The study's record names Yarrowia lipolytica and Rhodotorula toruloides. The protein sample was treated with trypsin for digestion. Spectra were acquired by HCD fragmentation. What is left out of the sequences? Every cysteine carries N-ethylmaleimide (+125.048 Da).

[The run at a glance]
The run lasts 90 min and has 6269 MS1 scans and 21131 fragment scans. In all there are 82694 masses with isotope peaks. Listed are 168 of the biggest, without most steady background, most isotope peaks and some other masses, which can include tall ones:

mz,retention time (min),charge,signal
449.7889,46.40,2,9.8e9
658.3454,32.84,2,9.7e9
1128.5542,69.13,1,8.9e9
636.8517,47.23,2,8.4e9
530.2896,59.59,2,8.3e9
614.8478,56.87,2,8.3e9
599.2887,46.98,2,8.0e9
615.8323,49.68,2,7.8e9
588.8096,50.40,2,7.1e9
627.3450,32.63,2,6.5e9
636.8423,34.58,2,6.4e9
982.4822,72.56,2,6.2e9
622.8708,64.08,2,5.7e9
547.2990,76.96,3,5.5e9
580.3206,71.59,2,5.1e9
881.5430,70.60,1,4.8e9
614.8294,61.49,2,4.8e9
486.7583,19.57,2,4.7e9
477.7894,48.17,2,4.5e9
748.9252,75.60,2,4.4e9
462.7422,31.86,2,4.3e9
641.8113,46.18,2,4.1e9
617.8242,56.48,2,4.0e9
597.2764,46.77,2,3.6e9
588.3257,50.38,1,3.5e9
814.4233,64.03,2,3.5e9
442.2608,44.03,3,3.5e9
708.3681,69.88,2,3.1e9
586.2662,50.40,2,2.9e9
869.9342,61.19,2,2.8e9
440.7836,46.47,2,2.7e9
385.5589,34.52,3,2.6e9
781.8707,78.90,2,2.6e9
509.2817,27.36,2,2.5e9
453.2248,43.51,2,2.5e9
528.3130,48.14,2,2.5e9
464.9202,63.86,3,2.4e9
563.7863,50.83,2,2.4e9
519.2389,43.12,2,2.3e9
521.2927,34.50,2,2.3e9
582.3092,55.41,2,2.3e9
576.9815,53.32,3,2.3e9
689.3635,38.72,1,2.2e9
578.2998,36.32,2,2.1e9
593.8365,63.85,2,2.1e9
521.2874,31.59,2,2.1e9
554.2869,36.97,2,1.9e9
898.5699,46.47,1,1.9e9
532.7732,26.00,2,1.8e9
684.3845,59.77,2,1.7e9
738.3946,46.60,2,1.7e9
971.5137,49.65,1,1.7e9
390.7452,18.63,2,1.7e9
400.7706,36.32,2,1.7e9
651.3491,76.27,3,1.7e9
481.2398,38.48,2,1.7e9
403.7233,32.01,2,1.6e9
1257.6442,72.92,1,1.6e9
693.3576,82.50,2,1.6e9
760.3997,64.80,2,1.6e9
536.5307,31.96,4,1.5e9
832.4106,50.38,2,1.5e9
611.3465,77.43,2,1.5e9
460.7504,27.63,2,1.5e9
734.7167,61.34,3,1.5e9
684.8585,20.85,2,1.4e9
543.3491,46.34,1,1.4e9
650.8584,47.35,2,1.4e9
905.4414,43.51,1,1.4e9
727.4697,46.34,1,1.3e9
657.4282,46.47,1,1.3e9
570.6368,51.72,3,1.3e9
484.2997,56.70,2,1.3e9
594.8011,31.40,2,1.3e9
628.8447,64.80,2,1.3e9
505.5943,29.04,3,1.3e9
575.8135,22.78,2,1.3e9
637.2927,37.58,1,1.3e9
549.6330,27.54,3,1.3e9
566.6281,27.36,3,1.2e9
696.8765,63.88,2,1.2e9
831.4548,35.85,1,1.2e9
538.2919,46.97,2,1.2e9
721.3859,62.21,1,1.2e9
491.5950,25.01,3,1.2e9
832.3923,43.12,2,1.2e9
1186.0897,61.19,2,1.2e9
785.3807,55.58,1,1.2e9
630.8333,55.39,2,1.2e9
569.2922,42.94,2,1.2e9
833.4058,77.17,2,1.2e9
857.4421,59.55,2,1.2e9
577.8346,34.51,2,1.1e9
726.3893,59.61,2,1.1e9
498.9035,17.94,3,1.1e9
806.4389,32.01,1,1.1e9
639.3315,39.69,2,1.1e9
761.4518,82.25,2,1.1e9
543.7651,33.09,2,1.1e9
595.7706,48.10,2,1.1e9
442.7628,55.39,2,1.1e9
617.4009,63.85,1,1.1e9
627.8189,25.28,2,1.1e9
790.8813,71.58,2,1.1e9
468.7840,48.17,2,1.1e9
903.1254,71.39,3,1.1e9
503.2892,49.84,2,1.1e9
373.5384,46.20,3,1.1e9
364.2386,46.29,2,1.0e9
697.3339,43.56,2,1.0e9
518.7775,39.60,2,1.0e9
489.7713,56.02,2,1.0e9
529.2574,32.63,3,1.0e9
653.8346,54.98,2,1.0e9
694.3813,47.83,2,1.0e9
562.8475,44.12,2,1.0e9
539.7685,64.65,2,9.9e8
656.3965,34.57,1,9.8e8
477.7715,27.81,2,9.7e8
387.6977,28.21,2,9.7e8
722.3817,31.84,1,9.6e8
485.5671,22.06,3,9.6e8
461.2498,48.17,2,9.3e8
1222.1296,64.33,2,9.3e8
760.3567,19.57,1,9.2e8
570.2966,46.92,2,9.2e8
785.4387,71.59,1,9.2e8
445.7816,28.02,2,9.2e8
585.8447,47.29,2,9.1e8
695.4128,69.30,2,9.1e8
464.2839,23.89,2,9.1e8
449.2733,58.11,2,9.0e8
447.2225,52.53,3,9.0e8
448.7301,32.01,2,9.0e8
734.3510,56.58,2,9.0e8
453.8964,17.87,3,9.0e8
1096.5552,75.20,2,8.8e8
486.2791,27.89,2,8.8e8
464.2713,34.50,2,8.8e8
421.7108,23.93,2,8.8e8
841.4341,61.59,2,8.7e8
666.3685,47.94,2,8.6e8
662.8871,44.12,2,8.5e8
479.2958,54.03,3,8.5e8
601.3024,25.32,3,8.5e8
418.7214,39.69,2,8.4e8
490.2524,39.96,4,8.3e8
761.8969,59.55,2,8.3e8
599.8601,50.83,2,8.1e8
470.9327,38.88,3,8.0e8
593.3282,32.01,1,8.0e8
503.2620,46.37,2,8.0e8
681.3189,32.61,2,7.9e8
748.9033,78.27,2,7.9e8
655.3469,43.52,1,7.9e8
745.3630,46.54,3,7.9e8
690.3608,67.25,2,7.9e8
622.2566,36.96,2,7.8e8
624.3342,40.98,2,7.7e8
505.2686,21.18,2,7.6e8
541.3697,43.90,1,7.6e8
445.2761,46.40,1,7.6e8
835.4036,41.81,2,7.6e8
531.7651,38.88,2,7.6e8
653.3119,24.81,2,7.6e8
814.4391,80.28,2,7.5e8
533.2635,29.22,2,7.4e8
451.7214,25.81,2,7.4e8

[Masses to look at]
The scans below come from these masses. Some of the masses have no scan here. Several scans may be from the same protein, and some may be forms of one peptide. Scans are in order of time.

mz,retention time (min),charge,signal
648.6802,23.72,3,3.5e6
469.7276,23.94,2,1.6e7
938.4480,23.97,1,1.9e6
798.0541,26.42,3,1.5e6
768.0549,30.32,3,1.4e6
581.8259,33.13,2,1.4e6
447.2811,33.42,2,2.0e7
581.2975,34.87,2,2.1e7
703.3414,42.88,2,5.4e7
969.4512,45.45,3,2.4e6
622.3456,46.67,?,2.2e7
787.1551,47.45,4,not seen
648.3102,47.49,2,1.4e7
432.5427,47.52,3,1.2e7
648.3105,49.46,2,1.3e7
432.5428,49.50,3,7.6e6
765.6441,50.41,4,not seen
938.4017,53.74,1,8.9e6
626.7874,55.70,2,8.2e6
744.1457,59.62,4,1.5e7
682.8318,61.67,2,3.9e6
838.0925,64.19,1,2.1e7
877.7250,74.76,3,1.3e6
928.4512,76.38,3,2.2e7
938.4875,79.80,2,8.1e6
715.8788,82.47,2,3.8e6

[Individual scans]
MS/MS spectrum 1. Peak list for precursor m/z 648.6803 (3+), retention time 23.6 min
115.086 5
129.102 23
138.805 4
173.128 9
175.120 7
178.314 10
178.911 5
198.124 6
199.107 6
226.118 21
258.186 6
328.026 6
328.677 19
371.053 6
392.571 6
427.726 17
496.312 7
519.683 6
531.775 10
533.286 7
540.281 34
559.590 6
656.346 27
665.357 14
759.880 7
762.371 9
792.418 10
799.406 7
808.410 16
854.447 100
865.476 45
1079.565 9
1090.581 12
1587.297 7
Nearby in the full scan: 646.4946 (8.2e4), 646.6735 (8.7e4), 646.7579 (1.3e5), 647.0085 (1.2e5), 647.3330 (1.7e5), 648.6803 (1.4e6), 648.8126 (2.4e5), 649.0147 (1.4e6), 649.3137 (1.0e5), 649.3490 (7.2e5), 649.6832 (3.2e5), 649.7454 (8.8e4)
Annotated peaks: y1 +R (175.120); y5 (656.346); y5^2+ (328.677); y7 +PT (854.447); y7^2+ (427.726); y9 +PQ (1079.565); y9^2+ (540.281); y14^2+ (759.880); y15^2+ +P (808.410); b9 (865.476); b11 +PQ (1090.581); y9-NH3^2+ (531.775); y15-H2O^2+ (799.406); a2 (173.128); int(PQ-CO) (198.124); int(PT) (199.107); int(PQ) (226.118)
Proposed peptide: TVKPPPSSAPQPTPQQQR
Confidence: 0.90
Alternative assignments: none
Protein: FGENESH: predicted gene_6.502 protein (FGENESH: predicted gene_6.502, A0A0K3CDA4)

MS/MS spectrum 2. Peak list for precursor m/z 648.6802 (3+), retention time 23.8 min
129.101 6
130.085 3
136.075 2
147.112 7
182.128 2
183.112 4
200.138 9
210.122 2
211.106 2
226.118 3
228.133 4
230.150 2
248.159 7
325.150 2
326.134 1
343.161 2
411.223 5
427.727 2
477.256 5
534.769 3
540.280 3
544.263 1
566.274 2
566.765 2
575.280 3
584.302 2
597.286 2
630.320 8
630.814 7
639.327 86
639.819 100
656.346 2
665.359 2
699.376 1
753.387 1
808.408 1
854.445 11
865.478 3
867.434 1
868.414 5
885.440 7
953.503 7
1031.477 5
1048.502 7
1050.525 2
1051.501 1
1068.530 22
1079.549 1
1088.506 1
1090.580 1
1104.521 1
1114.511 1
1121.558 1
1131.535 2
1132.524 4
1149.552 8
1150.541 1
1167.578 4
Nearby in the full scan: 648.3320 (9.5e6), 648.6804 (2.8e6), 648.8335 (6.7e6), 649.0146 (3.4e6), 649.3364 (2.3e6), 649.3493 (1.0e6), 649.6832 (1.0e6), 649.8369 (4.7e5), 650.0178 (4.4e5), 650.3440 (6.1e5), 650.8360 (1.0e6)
Same precursor as scan 1 and at about the same time. Recurring here: that scan's b9, b11, y5, y7, y7^2+, y9, y9^2+ and y15^2+.
Annotated peaks: y5 (656.346); y7 +PT (854.445); y7^2+ (427.727); y9 +PQ (1079.549); y9^2+ (540.280); y15^2+ (808.408); b9 (865.478); b11 +PQ (1090.580); y5-NH3 (639.327); b2-H2O (183.112); int(PSSA) (343.161)
Proposed peptide: TVKPPPSSAPQPTPQQQR
Confidence: 0.60
Alternative assignments: none of these [0.40]
Protein: FGENESH: predicted gene_6.502 protein (FGENESH: predicted gene_6.502, A0A0K3CDA4), if the peptide is right

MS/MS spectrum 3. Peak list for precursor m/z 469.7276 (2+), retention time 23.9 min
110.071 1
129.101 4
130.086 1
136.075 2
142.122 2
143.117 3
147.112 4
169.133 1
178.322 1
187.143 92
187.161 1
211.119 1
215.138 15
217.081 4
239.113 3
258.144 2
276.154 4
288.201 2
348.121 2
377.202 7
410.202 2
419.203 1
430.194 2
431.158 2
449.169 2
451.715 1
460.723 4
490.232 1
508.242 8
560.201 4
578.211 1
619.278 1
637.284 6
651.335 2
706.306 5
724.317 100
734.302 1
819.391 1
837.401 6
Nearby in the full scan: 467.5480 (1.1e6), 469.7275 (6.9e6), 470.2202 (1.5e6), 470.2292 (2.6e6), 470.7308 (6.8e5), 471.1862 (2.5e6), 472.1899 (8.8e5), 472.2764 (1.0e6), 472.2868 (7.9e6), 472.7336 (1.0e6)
Annotated peaks: y1 +K (147.112); y2 +E (276.154); y3 +T (377.202); y4 +M (508.242); y5 +E (637.284); y6 +S (724.317); y7 +L (837.401); y7^2+ (419.203); b2 +TL (215.138); y1-H2O (129.101); y1-NH3 (130.086); y2-H2O (258.144); y4-H2O (490.232); y5-H2O (619.278); y6-H2O (706.306); y7-H2O (819.391); y7-H2O^2+ (410.202); a2 (187.143); precursor-H2O^2+ (460.723); int(SE) (217.081); int(SEM) (348.121); int(SEMT) (449.169)
Proposed peptide: TLSEMTEK
Confidence: 0.99
Alternative assignments: none
Protein: BY PROTMAP: gi|342321539|gb|EGU13472.1| GTP binding protein 4 [Rhodotorula glutinis ATCC 204091] (FGENESH: predicted gene_8.279, A0A0K3CHX8)

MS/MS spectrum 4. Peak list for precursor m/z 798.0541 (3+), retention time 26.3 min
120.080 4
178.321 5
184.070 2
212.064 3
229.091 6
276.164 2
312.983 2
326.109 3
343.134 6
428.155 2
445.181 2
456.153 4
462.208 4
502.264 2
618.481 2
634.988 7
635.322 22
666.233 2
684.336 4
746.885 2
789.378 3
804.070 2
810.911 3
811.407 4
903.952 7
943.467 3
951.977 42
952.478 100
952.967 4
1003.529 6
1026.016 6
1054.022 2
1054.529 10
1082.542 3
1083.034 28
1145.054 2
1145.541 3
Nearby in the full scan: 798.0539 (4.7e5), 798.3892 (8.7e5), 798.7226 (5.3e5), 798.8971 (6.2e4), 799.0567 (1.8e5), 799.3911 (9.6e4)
Annotated peaks: y2 +TR (276.164); y4 +PE (502.264); y8 (952.478); y12^2+ (746.885); y13^2+ +Q (810.911); y16^2+ +PGQ (951.977); y18^2+ +GF (1054.022); y19^2+ +G (1082.542); b2 +NN (229.091); b4 +GG (343.134); y16-NH3^2+ (943.467); b2-NH3 (212.064); b4-NH3 (326.109); immonium F (120.080); y13^2+ isotope (811.407)
Proposed peptide: NNGGFPGQQQQQRPPQQPETR
Confidence: 0.90
Alternative assignments: none
Protein: Eukaryotic peptide chain release factor GTP-binding subunit (AAT19DRAFT_9598, A0A2T0A2M1)

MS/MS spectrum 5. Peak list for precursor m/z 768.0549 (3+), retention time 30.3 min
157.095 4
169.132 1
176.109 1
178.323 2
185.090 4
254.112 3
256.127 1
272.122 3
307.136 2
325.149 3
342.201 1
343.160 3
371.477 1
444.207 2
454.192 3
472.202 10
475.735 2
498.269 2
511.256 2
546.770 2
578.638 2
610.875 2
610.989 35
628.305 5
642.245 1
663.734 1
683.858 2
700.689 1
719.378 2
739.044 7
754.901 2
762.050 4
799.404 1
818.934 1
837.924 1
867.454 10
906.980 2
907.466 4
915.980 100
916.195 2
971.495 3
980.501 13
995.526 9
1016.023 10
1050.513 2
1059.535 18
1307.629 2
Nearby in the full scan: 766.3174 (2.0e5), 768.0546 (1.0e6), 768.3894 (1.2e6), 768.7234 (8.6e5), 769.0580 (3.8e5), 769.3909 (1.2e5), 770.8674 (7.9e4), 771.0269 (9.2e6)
Annotated peaks: y6^2+ (342.201); y13^2+ (683.858); y14^2+ +A (719.378); y15^2+ +A (754.901); y16^2+ +Q (818.934); y17^2+ +P (867.454); y18^2+ +P (915.980); y19^2+ +E (980.501); y20^2+ +A (1016.023); y21^2+ +S (1059.535); y22^3+ +P (739.044); b2 +SP (185.090); b3 +S (272.122); b4 +A (343.160); b5 +E (472.202); y4-NH3 (498.269); y18-H2O^2+ (906.980); y18-NH3^2+ (907.466); y19-H2O^2+ (971.495); y21-H2O^2+ (1050.513); b3-H2O (254.112); b4-H2O (325.149); b5-H2O (454.192); a2 (157.095); a5 (444.207); precursor-H2O^3+ (762.050); int(PSA) (256.127)
Proposed peptide: SPSAEPPQAASQPVNGTPASPRR
Confidence: 0.90
Alternative assignments: none
Protein: FGENESH: predicted gene_6.502 protein (FGENESH: predicted gene_6.502, A0A0K3CDA4)

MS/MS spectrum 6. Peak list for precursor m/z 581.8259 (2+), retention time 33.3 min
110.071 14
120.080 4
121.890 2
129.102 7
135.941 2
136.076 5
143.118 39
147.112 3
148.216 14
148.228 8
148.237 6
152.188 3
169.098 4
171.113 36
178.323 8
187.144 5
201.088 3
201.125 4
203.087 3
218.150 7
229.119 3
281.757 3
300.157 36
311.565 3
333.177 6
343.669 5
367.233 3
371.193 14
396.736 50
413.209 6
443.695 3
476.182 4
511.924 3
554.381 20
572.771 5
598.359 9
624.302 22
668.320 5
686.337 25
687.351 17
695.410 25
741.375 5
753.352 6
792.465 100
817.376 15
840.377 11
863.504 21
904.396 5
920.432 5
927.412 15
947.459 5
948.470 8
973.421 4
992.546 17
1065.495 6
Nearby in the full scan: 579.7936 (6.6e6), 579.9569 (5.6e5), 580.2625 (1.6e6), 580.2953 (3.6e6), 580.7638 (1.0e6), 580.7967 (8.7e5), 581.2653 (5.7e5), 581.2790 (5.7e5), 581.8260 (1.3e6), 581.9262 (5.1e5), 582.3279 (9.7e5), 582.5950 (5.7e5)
Annotated peaks: y1 +K (147.112); y6 (598.359); y7 +P (695.410); y8 +P (792.465); y8^2+ (396.736); y9 +A (863.504); y10 +E (992.546); b2 +AV (171.113); b3 +E (300.157); b4 +A (371.193); y1-H2O (129.102); a2 (143.118); int(AP) (169.098); int(EA) (201.088); int(VE-CO) (201.125); int(VE) (229.119)
Proposed peptide: AVEAPPPASPVK
Confidence: 0.99
Alternative assignments: none
Protein: FGENESH: predicted gene_6.502 protein (FGENESH: predicted gene_6.502, A0A0K3CDA4)

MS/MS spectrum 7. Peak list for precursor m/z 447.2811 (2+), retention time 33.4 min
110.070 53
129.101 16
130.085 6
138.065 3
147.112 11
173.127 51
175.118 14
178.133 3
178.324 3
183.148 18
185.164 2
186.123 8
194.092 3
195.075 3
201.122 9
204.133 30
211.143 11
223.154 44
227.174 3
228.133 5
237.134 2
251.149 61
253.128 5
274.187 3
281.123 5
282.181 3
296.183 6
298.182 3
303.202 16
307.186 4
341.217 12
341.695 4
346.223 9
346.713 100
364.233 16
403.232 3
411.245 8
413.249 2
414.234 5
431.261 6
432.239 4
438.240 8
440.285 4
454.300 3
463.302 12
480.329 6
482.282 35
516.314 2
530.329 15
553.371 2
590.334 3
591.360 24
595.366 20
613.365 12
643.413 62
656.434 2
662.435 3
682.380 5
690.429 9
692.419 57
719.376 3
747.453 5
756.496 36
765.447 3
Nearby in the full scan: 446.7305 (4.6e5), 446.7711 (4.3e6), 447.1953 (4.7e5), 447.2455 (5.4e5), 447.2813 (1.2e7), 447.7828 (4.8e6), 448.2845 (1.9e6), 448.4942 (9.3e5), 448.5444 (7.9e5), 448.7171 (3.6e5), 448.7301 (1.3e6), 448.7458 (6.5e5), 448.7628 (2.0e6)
Annotated peaks: y1 +K (147.112); y2 +G (204.133); y3 +V (303.202); y4 +Q (431.261); y5 +V (530.329); y6 +I (643.413); y7 +L (756.496); b2 +HL (251.149); b3 +I (364.233); b4 +V (463.302); b5 +Q (591.360); b5^2+ (296.183); b6 +V (690.429); b7 +G (747.453); y1-H2O (129.101); y1-NH3 (130.085); y2-H2O (186.123); y4-H2O (413.249); y4-NH3 (414.234); b3-H2O (346.223); a2 (223.154); a6 (662.435); int(LI) (227.174); int(VQ) (228.133); int(IVQ) (341.217); int(IVQV) (440.285); int(LIVQ) (454.300); immonium H (110.070)
Proposed peptide: HLIVQVGK
Confidence: 0.99
Alternative assignments: none
Protein: BY PROTMAP: gi|342321539|gb|EGU13472.1| GTP binding protein 4 [Rhodotorula glutinis ATCC 204091] (FGENESH: predicted gene_8.279, A0A0K3CHX8)

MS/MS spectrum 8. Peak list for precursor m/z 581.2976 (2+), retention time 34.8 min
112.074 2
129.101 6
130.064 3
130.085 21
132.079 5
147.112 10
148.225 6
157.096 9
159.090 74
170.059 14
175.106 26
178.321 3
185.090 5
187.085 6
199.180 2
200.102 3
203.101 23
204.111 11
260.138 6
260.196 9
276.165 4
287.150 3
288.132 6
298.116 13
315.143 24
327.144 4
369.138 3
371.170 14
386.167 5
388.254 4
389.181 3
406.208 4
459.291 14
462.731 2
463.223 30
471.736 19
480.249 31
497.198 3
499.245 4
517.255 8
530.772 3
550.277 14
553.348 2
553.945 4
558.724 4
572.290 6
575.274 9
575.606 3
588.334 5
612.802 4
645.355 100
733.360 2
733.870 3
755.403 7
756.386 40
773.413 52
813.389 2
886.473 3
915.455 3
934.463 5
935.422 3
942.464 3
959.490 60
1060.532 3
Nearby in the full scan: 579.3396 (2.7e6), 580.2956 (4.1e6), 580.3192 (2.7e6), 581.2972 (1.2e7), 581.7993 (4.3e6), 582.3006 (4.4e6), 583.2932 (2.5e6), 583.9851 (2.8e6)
Annotated peaks: y1 +K (147.112); y2 +I (260.196); y3 +Q (388.254); y4 +A (459.291); y5 +E (588.334); y6 +G (645.355); y7 +Q (773.413); y8 +W (959.490); y8^2+ (480.249); y9 +T (1060.532); y9^2+ (530.772); b2 +TT (203.101); b3 +W (389.181); y1-H2O (129.101); y1-NH3 (130.085); y7-H2O (755.403); y7-NH3 (756.386); y8-NH3 (942.464); y8-NH3^2+ (471.736); b2-H2O (185.090); b3-H2O (371.170); a2 (175.106); precursor-H2O^2+ (572.290); int(AQ) (200.102); int(TW-CO) (260.138); int(WQ-CO) (287.150); int(TW) (288.132); int(WQ) (315.143); int(QGEA) (386.167); immonium W (159.090)
Proposed peptide: TTWQGEAQIK
Confidence: 0.99
Alternative assignments: none
Protein: a variant or close relative of chitin deacetylase (RHTO0S_06e00980g, A0A061AUN3)

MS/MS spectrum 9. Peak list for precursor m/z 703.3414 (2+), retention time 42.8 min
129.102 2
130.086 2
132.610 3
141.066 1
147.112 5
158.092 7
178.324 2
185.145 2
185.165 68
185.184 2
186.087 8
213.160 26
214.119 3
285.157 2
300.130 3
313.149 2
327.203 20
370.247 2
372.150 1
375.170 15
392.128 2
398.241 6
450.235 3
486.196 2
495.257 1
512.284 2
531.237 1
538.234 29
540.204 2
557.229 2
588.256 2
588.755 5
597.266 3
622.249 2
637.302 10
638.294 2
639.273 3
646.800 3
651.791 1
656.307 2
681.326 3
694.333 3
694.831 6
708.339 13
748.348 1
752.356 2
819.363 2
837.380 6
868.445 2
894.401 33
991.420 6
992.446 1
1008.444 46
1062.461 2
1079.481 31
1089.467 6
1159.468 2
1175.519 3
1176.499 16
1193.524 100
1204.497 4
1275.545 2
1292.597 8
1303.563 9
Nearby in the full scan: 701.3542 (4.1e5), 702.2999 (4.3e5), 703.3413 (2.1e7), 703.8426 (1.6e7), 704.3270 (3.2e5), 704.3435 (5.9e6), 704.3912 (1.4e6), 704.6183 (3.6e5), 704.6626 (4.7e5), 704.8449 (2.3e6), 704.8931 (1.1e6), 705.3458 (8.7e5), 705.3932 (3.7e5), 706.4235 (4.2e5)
Annotated peaks: y1 +K (147.112); y2 +C (375.170); y3 +Y (538.234); y4 +V (637.302); y5 +A (708.339); y6 +E (837.380); y7 +G (894.401); y8 +N (1008.444); y9 +A (1079.481); y10 +N (1193.524); y10^2+ (597.266); y11 +V (1292.597); y11^2+ (646.800); b2 +LV (213.160); b3 +N (327.203); b4 +A (398.241); b5 +N (512.284); b9 (868.445); y1-H2O (129.102); y1-NH3 (130.086); y6-H2O (819.363); y8-NH3 (991.420); y9-NH3 (1062.461); y9-H2O^2+ (531.237); y10-H2O (1175.519); y10-NH3 (1176.499); y10-H2O^2+ (588.256); y10-NH3^2+ (588.755); b5-NH3 (495.257); b7-NH3 (681.326); b8-NH3 (752.356); a2 (185.165); a4 (370.247); precursor-H2O^2+ (694.333); precursor-NH3^2+ (694.831); int(NA-CO) (158.092); int(NA) (186.087); int(VN) (214.119); int(VNA) (285.157); int(NAN) (300.130); int(ANGE) (372.150); int(YC) (392.128)
Proposed peptide: LVNANGEAVYCK
Confidence: 0.99
Alternative assignments: none
Protein: Catalase (CAT, P00432, Bos taurus), a common contaminant

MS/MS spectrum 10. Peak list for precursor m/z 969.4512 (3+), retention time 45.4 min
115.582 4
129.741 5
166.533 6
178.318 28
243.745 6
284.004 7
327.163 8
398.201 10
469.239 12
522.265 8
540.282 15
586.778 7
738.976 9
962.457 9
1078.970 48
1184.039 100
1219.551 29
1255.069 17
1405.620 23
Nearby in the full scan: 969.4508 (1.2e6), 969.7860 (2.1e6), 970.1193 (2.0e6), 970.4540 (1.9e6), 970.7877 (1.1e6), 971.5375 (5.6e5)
Annotated peaks: y13 (1405.620); y21^2+ (1078.970); y23^2+ +PL (1184.039); y24^2+ +A (1219.551); y25^2+ +A (1255.069); b3 +PTQ (327.163); b4 +A (398.201); b5 +A (469.239); b6 +A (540.282); b6-H2O (522.265)
Proposed peptide: PTQAAAPLPASSSQGHPALSEAEEGDMEK
Confidence: 0.60
Alternative assignments: none of these [0.40]
Protein: BY PROTMAP: gi|472586348|gb|EMS23876.1| Dynamitin subunit 2 [Rhodosporidium toruloides NP11] gi|647397564|emb|CDR40685.1| RHTO0S05e06238g1_1 [Rhodosporidium toruloides] (FGENESH: predicted gene_12.114, A0A0K3CM90), if the peptide is right

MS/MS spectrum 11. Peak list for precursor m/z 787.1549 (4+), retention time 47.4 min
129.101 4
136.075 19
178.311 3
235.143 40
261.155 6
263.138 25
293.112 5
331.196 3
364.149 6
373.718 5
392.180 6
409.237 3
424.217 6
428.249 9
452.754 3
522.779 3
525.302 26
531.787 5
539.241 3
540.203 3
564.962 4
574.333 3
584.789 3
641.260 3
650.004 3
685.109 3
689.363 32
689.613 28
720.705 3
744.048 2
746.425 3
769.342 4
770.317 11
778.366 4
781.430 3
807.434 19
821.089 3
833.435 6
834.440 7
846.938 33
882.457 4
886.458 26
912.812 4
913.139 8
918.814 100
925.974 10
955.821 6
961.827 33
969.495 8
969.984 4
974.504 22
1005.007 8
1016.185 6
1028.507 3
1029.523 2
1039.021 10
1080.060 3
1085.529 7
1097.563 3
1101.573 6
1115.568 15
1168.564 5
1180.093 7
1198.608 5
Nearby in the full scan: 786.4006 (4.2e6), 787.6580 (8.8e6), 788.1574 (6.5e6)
Annotated peaks: y3 +PSK (331.196); y4 +P (428.249); y5 +P (525.302); y8 +PNA (807.434); y16^2+ (846.938); y16^3+ (564.962); y17^2+ +A (882.457); y18^2+ +S (925.974); y19^2+ +S (969.495); y20^2+ +A (1005.007); y24^3+ (821.089); y26^3+ +PV (886.458); y27^3+ +P (918.814); y27^4+ (689.363); y28^3+ +E (961.827); y29^3+ +Y (1016.185); b2 +VY (263.138); b3 +E (392.180); y1-H2O (129.101); a2 (235.143); int(YE) (293.112); immonium Y (136.075); y27^4+ isotope (689.613)
Proposed peptide: VYEPPVRQPAASSAPFVRPSSDPNAPPPSK
Confidence: 0.90
Alternative assignments: none
Protein: Eukaryotic peptide chain release factor GTP-binding subunit (AAT19DRAFT_9598, A0A2T0A2M1)

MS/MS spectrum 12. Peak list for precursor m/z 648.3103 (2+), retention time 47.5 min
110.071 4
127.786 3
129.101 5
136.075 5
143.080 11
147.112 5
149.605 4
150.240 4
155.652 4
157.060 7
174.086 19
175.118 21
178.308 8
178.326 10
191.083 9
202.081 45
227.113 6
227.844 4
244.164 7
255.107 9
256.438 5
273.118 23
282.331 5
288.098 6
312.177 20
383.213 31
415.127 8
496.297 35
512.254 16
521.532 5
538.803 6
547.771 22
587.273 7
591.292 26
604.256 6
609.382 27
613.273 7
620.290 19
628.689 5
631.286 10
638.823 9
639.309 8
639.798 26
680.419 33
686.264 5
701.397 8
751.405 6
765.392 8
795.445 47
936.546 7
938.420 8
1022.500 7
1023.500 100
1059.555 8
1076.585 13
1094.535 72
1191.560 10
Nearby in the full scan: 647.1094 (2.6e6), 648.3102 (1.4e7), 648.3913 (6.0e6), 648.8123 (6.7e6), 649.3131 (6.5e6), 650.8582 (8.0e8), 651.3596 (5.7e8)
Annotated peaks: y1 +R (175.118); y2 +H (312.177); y3 +A (383.213); y4 +L (496.297); y5 +L (609.382); y6 +A (680.419); y7 +D (795.445); y8 +C (1023.500); y8^2+ (512.254); y9 +A (1094.535); y9^2+ (547.771); y10^2+ +S (591.292); b2 +NS (202.081); b3 +A (273.118); b3-H2O (255.107); a2 (174.086); precursor-H2O^2+ (639.309); precursor-NH3^2+ (639.798); int(ACD) (415.127); immonium H (110.071)
Proposed peptide: NSACDALLAHR
Confidence: 0.99
Alternative assignments: none
Protein: BY PROTMAP: gi|342321539|gb|EGU13472.1| GTP binding protein 4 [Rhodotorula glutinis ATCC 204091] (FGENESH: predicted gene_8.279, A0A0K3CHX8)

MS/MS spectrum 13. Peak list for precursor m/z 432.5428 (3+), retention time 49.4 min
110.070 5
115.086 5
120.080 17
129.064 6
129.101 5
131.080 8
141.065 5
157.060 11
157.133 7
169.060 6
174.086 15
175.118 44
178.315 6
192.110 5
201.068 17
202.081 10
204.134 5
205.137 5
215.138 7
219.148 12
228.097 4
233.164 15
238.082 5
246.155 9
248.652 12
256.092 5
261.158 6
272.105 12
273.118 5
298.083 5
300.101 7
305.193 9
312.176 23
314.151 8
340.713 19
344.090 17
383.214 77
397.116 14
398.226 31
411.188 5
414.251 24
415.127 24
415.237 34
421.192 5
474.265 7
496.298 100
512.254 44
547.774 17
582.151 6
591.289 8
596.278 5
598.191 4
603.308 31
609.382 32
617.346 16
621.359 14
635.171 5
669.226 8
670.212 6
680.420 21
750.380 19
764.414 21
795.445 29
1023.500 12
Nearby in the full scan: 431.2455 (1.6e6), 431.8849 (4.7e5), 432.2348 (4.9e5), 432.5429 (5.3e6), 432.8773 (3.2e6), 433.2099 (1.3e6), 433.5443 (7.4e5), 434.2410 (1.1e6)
The same neutral mass as scan 12, at another charge, but 2 min later. Recurring here: that scan's y4, y5, y6, y7, y8, y8^2+, y9^2+ and y10^2+.
Annotated peaks: y1 +R (175.118); y2 +H (312.176); y3 +A (383.214); y3^2+ (192.110); y4 +L (496.298); y4^2+ (248.652); y5 +L (609.382); y5^2+ (305.193); y6 +A (680.420); y6^2+ (340.713); y7 +D (795.445); y7^2+ (398.226); y8 +C (1023.500); y8^2+ (512.254); y9^2+ +A (547.774); y10^2+ +S (591.289); b2 +NS (202.081); b3 +A (273.118); b3-NH3 (256.092); b5-H2O (598.191); b6-H2O (669.226); b6-NH3 (670.212); a2 (174.086); int(AC-CO) (272.105); int(AC) (300.101); int(CD) (344.090); int(ACD) (415.127); immonium H (110.070)
Proposed peptide: NSACDALLAHR
Confidence: 0.99
Alternative assignments: none
Protein: BY PROTMAP: gi|342321539|gb|EGU13472.1| GTP binding protein 4 [Rhodotorula glutinis ATCC 204091] (FGENESH: predicted gene_8.279, A0A0K3CHX8)

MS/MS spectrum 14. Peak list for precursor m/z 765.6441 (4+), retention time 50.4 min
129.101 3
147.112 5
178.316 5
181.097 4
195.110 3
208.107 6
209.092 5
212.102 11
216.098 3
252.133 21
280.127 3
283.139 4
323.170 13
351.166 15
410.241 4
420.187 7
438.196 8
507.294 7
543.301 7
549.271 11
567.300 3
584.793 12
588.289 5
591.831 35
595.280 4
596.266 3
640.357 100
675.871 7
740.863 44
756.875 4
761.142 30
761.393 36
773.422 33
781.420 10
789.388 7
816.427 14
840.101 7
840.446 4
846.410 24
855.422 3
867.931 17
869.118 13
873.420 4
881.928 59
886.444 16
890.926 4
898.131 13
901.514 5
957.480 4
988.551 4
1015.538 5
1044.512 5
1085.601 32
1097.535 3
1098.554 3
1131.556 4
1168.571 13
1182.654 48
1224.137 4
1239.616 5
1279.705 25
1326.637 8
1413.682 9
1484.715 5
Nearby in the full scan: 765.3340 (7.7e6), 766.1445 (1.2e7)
Annotated peaks: y1 +K (147.112); y7 (773.422); y8 +K (901.514); y9 +S (988.551); y10 +P (1085.601); y10^2+ (543.301); y11 +P (1182.654); y11^2+ (591.831); y12 +P (1279.705); y12^2+ (640.357); y13^2+ +A (675.871); y15^2+ +PN (781.420); y23^2+ (1224.137); y23^3+ (816.427); y24^3+ +A (840.101); y25^3+ +S (869.118); y26^3+ +S (898.131); b17^2+ (855.422); b18^2+ +A (890.926); y1-H2O (129.101); b2-H2O (208.107); b2-NH3 (209.092); b3-NH3 (280.127); b4-NH3 (351.166); b5-NH3 (438.196); b7-H2O (595.280); b7-NH3 (596.266); b15-H2O^2+ (740.863); b16-H2O^2+ (789.388); b17-H2O^2+ (846.410); b18-H2O^2+ (881.928); precursor-H2O^4+ (761.142); precursor-NH3^4+ (761.393); int(PN) (212.102); int(PNA) (283.139); int(PPSK) (410.241); int(PPPSK) (507.294)
Proposed peptide: QPAASSAPFVRPSSDPNAPPPSKPPTMSLK
Confidence: 0.90
Alternative assignments: none
Protein: Eukaryotic peptide chain release factor GTP-binding subunit (AAT19DRAFT_9598, A0A2T0A2M1)

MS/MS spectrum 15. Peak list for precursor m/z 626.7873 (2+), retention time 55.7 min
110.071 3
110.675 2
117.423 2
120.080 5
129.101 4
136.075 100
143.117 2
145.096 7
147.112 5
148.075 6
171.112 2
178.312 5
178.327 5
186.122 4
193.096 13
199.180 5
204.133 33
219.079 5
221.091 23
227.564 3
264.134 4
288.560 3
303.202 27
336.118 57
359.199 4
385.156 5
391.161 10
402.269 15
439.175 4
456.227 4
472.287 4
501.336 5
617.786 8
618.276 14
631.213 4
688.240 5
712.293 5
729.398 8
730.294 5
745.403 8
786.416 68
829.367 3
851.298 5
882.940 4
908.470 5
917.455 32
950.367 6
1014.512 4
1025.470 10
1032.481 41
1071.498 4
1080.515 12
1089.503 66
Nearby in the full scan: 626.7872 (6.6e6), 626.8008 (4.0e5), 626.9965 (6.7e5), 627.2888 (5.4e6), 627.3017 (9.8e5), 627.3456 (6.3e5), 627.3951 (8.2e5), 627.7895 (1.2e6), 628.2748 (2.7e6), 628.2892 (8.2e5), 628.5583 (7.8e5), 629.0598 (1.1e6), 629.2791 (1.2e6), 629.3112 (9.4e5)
Annotated peaks: y1 +K (147.112); y2 +G (204.133); y3 +V (303.202); y4 +V (402.269); y5 +V (501.336); y6 +C (729.398); y7 +G (786.416); y8 +M (917.455); y9 +D (1032.481); y10 +G (1089.503); b2 +YG (221.091); b3 +D (336.118); b7 (851.298); b8 +V (950.367); y1-H2O (129.101); y2-H2O (186.122); y10-H2O (1071.498); a2 (193.096); precursor-H2O^2+ (617.786); precursor-NH3^2+ (618.276); immonium Y (136.075)
Proposed peptide: YGDMGCVVVGK
Confidence: 0.99
Alternative assignments: none
Protein: Eukaryotic peptide chain release factor GTP-binding subunit (AAT19DRAFT_9598, A0A2T0A2M1)

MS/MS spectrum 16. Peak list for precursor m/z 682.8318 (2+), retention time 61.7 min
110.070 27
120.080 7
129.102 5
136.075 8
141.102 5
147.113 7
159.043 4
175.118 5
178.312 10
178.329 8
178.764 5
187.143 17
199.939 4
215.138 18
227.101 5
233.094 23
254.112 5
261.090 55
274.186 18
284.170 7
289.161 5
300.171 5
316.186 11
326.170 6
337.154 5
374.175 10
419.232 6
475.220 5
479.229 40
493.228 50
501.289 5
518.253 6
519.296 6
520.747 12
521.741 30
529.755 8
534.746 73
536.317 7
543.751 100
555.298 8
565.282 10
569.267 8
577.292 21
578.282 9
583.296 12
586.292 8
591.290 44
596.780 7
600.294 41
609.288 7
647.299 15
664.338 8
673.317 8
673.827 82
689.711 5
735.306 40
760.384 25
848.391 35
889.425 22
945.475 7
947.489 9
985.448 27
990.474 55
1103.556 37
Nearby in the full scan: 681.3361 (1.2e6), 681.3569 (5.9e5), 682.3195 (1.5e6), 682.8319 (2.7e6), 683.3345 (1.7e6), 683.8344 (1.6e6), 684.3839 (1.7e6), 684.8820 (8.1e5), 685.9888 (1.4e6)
Annotated peaks: y1 +R (175.118); y2 +V (274.186); y4 +ED (518.253); y5 +E (647.299); y6 +L (760.384); y7 +E (889.425); y8 +T (990.474); y9 +I (1103.556); b2 +ME (261.090); b3 +I (374.175); b4 +T (475.220); a2 (233.094); precursor-H2O^2+ (673.317)
Proposed peptide: MEITELEEDVR via the M+1 peak
Confidence: 0.90
Alternative assignments: none
Protein: BY PROTMAP: gi|472586348|gb|EMS23876.1| Dynamitin subunit 2 [Rhodosporidium toruloides NP11] gi|647397564|emb|CDR40685.1| RHTO0S05e06238g1_1 [Rhodosporidium toruloides] (FGENESH: predicted gene_12.114, A0A0K3CM90)

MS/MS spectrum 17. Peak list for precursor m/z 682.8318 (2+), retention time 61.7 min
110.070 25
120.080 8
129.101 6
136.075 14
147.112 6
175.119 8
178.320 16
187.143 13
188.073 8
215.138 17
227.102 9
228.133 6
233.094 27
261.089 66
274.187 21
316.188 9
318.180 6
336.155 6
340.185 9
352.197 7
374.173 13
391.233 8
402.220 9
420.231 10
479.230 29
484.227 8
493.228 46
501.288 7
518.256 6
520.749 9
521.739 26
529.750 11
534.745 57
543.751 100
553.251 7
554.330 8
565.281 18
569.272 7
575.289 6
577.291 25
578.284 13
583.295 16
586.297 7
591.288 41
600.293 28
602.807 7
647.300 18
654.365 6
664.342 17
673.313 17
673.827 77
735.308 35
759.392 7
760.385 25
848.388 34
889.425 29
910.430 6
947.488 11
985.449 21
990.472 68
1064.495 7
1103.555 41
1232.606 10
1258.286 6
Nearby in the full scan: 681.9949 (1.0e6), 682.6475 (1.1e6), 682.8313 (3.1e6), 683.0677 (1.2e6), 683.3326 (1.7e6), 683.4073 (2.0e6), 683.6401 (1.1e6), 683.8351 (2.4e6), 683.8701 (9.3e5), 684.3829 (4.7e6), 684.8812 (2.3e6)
Annotated peaks: y1 +R (175.119); y2 +V (274.187); y4 +ED (518.256); y5 +E (647.300); y6 +L (760.385); y7 +E (889.425); y8 +T (990.472); y9 +I (1103.555); y10 +E (1232.606); b2 +ME (261.089); b3 +I (374.173); a2 (233.094); precursor-H2O^2+ (673.313)
Proposed peptide: MEITELEEDVR via the M+1 peak
Confidence: 0.90
Alternative assignments: none
Protein: BY PROTMAP: gi|472586348|gb|EMS23876.1| Dynamitin subunit 2 [Rhodosporidium toruloides NP11] gi|647397564|emb|CDR40685.1| RHTO0S05e06238g1_1 [Rhodosporidium toruloides] (FGENESH: predicted gene_12.114, A0A0K3CM90)

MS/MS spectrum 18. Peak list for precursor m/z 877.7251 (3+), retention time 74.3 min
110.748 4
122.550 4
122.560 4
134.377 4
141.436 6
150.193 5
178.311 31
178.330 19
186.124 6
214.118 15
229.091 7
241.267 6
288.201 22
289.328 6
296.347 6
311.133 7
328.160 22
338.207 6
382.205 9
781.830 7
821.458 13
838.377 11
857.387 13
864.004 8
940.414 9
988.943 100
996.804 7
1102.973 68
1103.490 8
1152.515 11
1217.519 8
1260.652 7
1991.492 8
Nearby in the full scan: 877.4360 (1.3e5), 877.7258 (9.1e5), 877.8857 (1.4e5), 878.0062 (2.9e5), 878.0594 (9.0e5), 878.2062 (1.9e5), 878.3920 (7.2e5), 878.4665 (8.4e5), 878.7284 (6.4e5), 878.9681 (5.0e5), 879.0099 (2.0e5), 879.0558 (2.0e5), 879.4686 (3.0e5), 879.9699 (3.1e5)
Annotated peaks: y2 +LR (288.201); y7 (857.387); y10 +QTM (1217.519); y13^2+ +ETD (781.830); y14^2+ +I (838.377); y16^2+ +GF (940.414); y17^2+ +P (988.943); y18^2+ +C (1102.973); y19^2+ +V (1152.515); b2 +VN (214.118); b3 +N (328.160); b3-NH3 (311.133); a2 (186.124); int(NN) (229.091)
Proposed peptide: VNNVCPGFIETDQTMHMDADLR
Confidence: 0.90
Alternative assignments: none
Protein: BY PROTMAP: gi|647402115|emb|CDR48423.1| RHTO0S17e03268g1_1 [Rhodosporidium toruloides] (FGENESH: predicted gene_13.17, A0A0K3CT05)

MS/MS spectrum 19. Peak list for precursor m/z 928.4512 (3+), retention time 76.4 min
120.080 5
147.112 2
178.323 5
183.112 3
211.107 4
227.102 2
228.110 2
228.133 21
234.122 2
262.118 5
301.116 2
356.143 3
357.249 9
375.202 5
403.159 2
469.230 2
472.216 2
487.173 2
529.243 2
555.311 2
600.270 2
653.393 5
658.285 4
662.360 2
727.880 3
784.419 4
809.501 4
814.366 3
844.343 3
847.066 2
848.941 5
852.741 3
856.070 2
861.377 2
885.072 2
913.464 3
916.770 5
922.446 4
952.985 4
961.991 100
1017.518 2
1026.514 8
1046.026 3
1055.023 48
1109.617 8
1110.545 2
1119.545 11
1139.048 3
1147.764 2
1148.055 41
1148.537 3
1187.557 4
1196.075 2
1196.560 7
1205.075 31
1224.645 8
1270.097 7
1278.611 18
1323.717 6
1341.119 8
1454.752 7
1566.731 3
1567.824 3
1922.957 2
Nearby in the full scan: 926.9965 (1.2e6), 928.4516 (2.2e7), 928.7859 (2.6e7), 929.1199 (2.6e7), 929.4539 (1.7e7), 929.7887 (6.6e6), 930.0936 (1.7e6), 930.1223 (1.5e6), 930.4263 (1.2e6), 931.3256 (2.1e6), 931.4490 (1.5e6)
Annotated peaks: nothing assigned
Proposed peptide: unassigned

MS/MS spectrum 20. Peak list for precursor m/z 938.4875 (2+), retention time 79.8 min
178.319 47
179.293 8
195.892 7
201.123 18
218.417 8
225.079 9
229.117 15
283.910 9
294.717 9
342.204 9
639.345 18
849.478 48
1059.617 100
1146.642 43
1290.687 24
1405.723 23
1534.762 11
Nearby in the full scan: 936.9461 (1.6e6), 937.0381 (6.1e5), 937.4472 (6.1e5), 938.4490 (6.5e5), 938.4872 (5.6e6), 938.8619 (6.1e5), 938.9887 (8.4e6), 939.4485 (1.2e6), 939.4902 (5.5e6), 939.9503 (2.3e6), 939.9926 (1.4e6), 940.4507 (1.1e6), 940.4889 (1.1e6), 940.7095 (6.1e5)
Annotated peaks: y5 (639.345); y7 +PI (849.478); y9 +PL (1059.617); y10 +S (1146.642); y12 +GS (1290.687); y13 +D (1405.723); y14 +E (1534.762); b2 +DI (229.117); b3 +L (342.204); a2 (201.123)
Proposed peptide: DILEDGSSPLPIYTTVR
Confidence: 0.99
Alternative assignments: none
Protein: Lysophospholipase (FGENESH: predicted gene_3.67, A0A0K3CB40)

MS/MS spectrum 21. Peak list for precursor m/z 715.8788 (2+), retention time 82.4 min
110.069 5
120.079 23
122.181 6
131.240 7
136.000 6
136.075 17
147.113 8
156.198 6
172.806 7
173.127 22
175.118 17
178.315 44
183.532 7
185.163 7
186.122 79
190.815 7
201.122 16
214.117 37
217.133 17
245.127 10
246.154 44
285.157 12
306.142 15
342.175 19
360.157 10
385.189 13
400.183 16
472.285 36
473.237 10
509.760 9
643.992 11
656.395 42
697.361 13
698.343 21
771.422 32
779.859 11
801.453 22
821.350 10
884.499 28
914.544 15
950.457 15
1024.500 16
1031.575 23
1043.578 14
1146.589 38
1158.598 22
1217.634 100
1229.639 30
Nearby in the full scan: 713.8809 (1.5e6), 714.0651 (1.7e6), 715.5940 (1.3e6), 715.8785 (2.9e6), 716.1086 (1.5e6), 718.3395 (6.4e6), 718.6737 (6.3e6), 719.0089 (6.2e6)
Annotated peaks: y1 +K (147.113); y6 (656.395); y7 +D (771.422); y8 +I (884.499); y9 +F (1031.575); y10 +D (1146.589); y11 +A (1217.634); b2 +NV (214.117); b3 +A (285.157); b4 +D (400.183); y2-NH3 (201.122); a2 (186.122); int(FIDP) (473.237); immonium F (120.079)
Proposed peptide: NVADFIDPDILAK
Confidence: 0.99
Alternative assignments: none
Protein: BY PROTMAP: gi|342321539|gb|EGU13472.1| GTP binding protein 4 [Rhodotorula glutinis ATCC 204091] (FGENESH: predicted gene_8.279, A0A0K3CHX8)

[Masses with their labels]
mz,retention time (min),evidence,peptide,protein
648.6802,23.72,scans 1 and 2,TVKPPPSSAPQPTPQQQR,FGENESH: predicted gene_6.502 protein (A0A0K3CDA4)
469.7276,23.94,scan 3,TLSEMTEK,BY PROTMAP: gi|342321539|gb|EGU13472.1| GTP binding protein 4 [Rhodotorula glutinis ATCC 204091] (A0A0K3CHX8)
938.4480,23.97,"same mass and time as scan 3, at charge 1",TLSEMTEK,BY PROTMAP: gi|342321539|gb|EGU13472.1| GTP binding protein 4 [Rhodotorula glutinis ATCC 204091] (A0A0K3CHX8)
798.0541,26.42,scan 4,NNGGFPGQQQQQRPPQQPETR,Eukaryotic peptide chain release factor GTP-binding subunit (A0A2T0A2M1)
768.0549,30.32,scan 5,SPSAEPPQAASQPVNGTPASPRR,FGENESH: predicted gene_6.502 protein (A0A0K3CDA4)
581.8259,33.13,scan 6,AVEAPPPASPVK,FGENESH: predicted gene_6.502 protein (A0A0K3CDA4)
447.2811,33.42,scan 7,HLIVQVGK,BY PROTMAP: gi|342321539|gb|EGU13472.1| GTP binding protein 4 [Rhodotorula glutinis ATCC 204091] (A0A0K3CHX8)
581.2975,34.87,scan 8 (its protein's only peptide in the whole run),TTWQGEAQIK,a variant or close relative of chitin deacetylase (A0A061AUN3) (rests on one peptide)
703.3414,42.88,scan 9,LVNANGEAVYCK,"CAT of Bos taurus, a contaminant"
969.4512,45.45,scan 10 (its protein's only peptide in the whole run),PTQAAAPLPASSSQGHPALSEAEEGDMEK (uncertain),"BY PROTMAP: gi|472586348|gb|EMS23876.1| Dynamitin subunit 2 [Rhodosporidium toruloides NP11] gi|647397564|emb|CDR40685.1| RHTO0S05e06238g1_1 [Rhodosporidium toruloides] (A0A0K3CM90), if the peptide is right (rests on one peptide)"
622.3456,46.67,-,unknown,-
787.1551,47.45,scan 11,VYEPPVRQPAASSAPFVRPSSDPNAPPPSK,Eukaryotic peptide chain release factor GTP-binding subunit (A0A2T0A2M1)
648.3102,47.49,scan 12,NSACDALLAHR,BY PROTMAP: gi|342321539|gb|EGU13472.1| GTP binding protein 4 [Rhodotorula glutinis ATCC 204091] (A0A0K3CHX8)
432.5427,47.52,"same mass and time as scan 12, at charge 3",NSACDALLAHR,BY PROTMAP: gi|342321539|gb|EGU13472.1| GTP binding protein 4 [Rhodotorula glutinis ATCC 204091] (A0A0K3CHX8)
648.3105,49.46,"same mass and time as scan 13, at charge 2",NSACDALLAHR,BY PROTMAP: gi|342321539|gb|EGU13472.1| GTP binding protein 4 [Rhodotorula glutinis ATCC 204091] (A0A0K3CHX8)
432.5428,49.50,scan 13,NSACDALLAHR,BY PROTMAP: gi|342321539|gb|EGU13472.1| GTP binding protein 4 [Rhodotorula glutinis ATCC 204091] (A0A0K3CHX8)
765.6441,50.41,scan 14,QPAASSAPFVRPSSDPNAPPPSKPPTMSLK,Eukaryotic peptide chain release factor GTP-binding subunit (A0A2T0A2M1)
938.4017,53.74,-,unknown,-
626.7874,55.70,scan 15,YGDMGCVVVGK,Eukaryotic peptide chain release factor GTP-binding subunit (A0A2T0A2M1)
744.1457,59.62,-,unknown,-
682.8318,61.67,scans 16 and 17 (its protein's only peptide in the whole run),MEITELEEDVR via the M+1 peak,BY PROTMAP: gi|472586348|gb|EMS23876.1| Dynamitin subunit 2 [Rhodosporidium toruloides NP11] gi|647397564|emb|CDR40685.1| RHTO0S05e06238g1_1 [Rhodosporidium toruloides] (A0A0K3CM90) (rests on one peptide)
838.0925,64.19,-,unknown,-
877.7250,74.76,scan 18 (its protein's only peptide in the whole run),VNNVCPGFIETDQTMHMDADLR,BY PROTMAP: gi|647402115|emb|CDR48423.1| RHTO0S17e03268g1_1 [Rhodosporidium toruloides] (A0A0K3CT05) (rests on one peptide)
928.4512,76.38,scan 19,unknown,-
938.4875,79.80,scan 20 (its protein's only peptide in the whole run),DILEDGSSPLPIYTTVR,Lysophospholipase (A0A0K3CB40) (rests on one peptide)
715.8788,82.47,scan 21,NVADFIDPDILAK,BY PROTMAP: gi|342321539|gb|EGU13472.1| GTP binding protein 4 [Rhodotorula glutinis ATCC 204091] (A0A0K3CHX8)

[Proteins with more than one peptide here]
- Scans 1, 5 and 6: 3 peptides of FGENESH: predicted gene_6.502 protein (FGENESH: predicted gene_6.502, A0A0K3CDA4). These scans cover residues 302-313, 503-520 and 1298-1320 of its 1516 residues. Scan 2 may belong here too.
- Scans 3, 7, 12, 13 and 21: 4 peptides of BY PROTMAP: gi|342321539|gb|EGU13472.1| GTP binding protein 4 [Rhodotorula glutinis ATCC 204091] (FGENESH: predicted gene_8.279, A0A0K3CHX8). These scans cover residues 104-111, 334-344, 440-452 and 520-527 of its 1007 residues.
- Scans 4, 11, 14 and 15: 4 peptides of Eukaryotic peptide chain release factor GTP-binding subunit (AAT19DRAFT_9598, A0A2T0A2M1). These scans cover residues 92-149 and 520-530 of its 724 residues.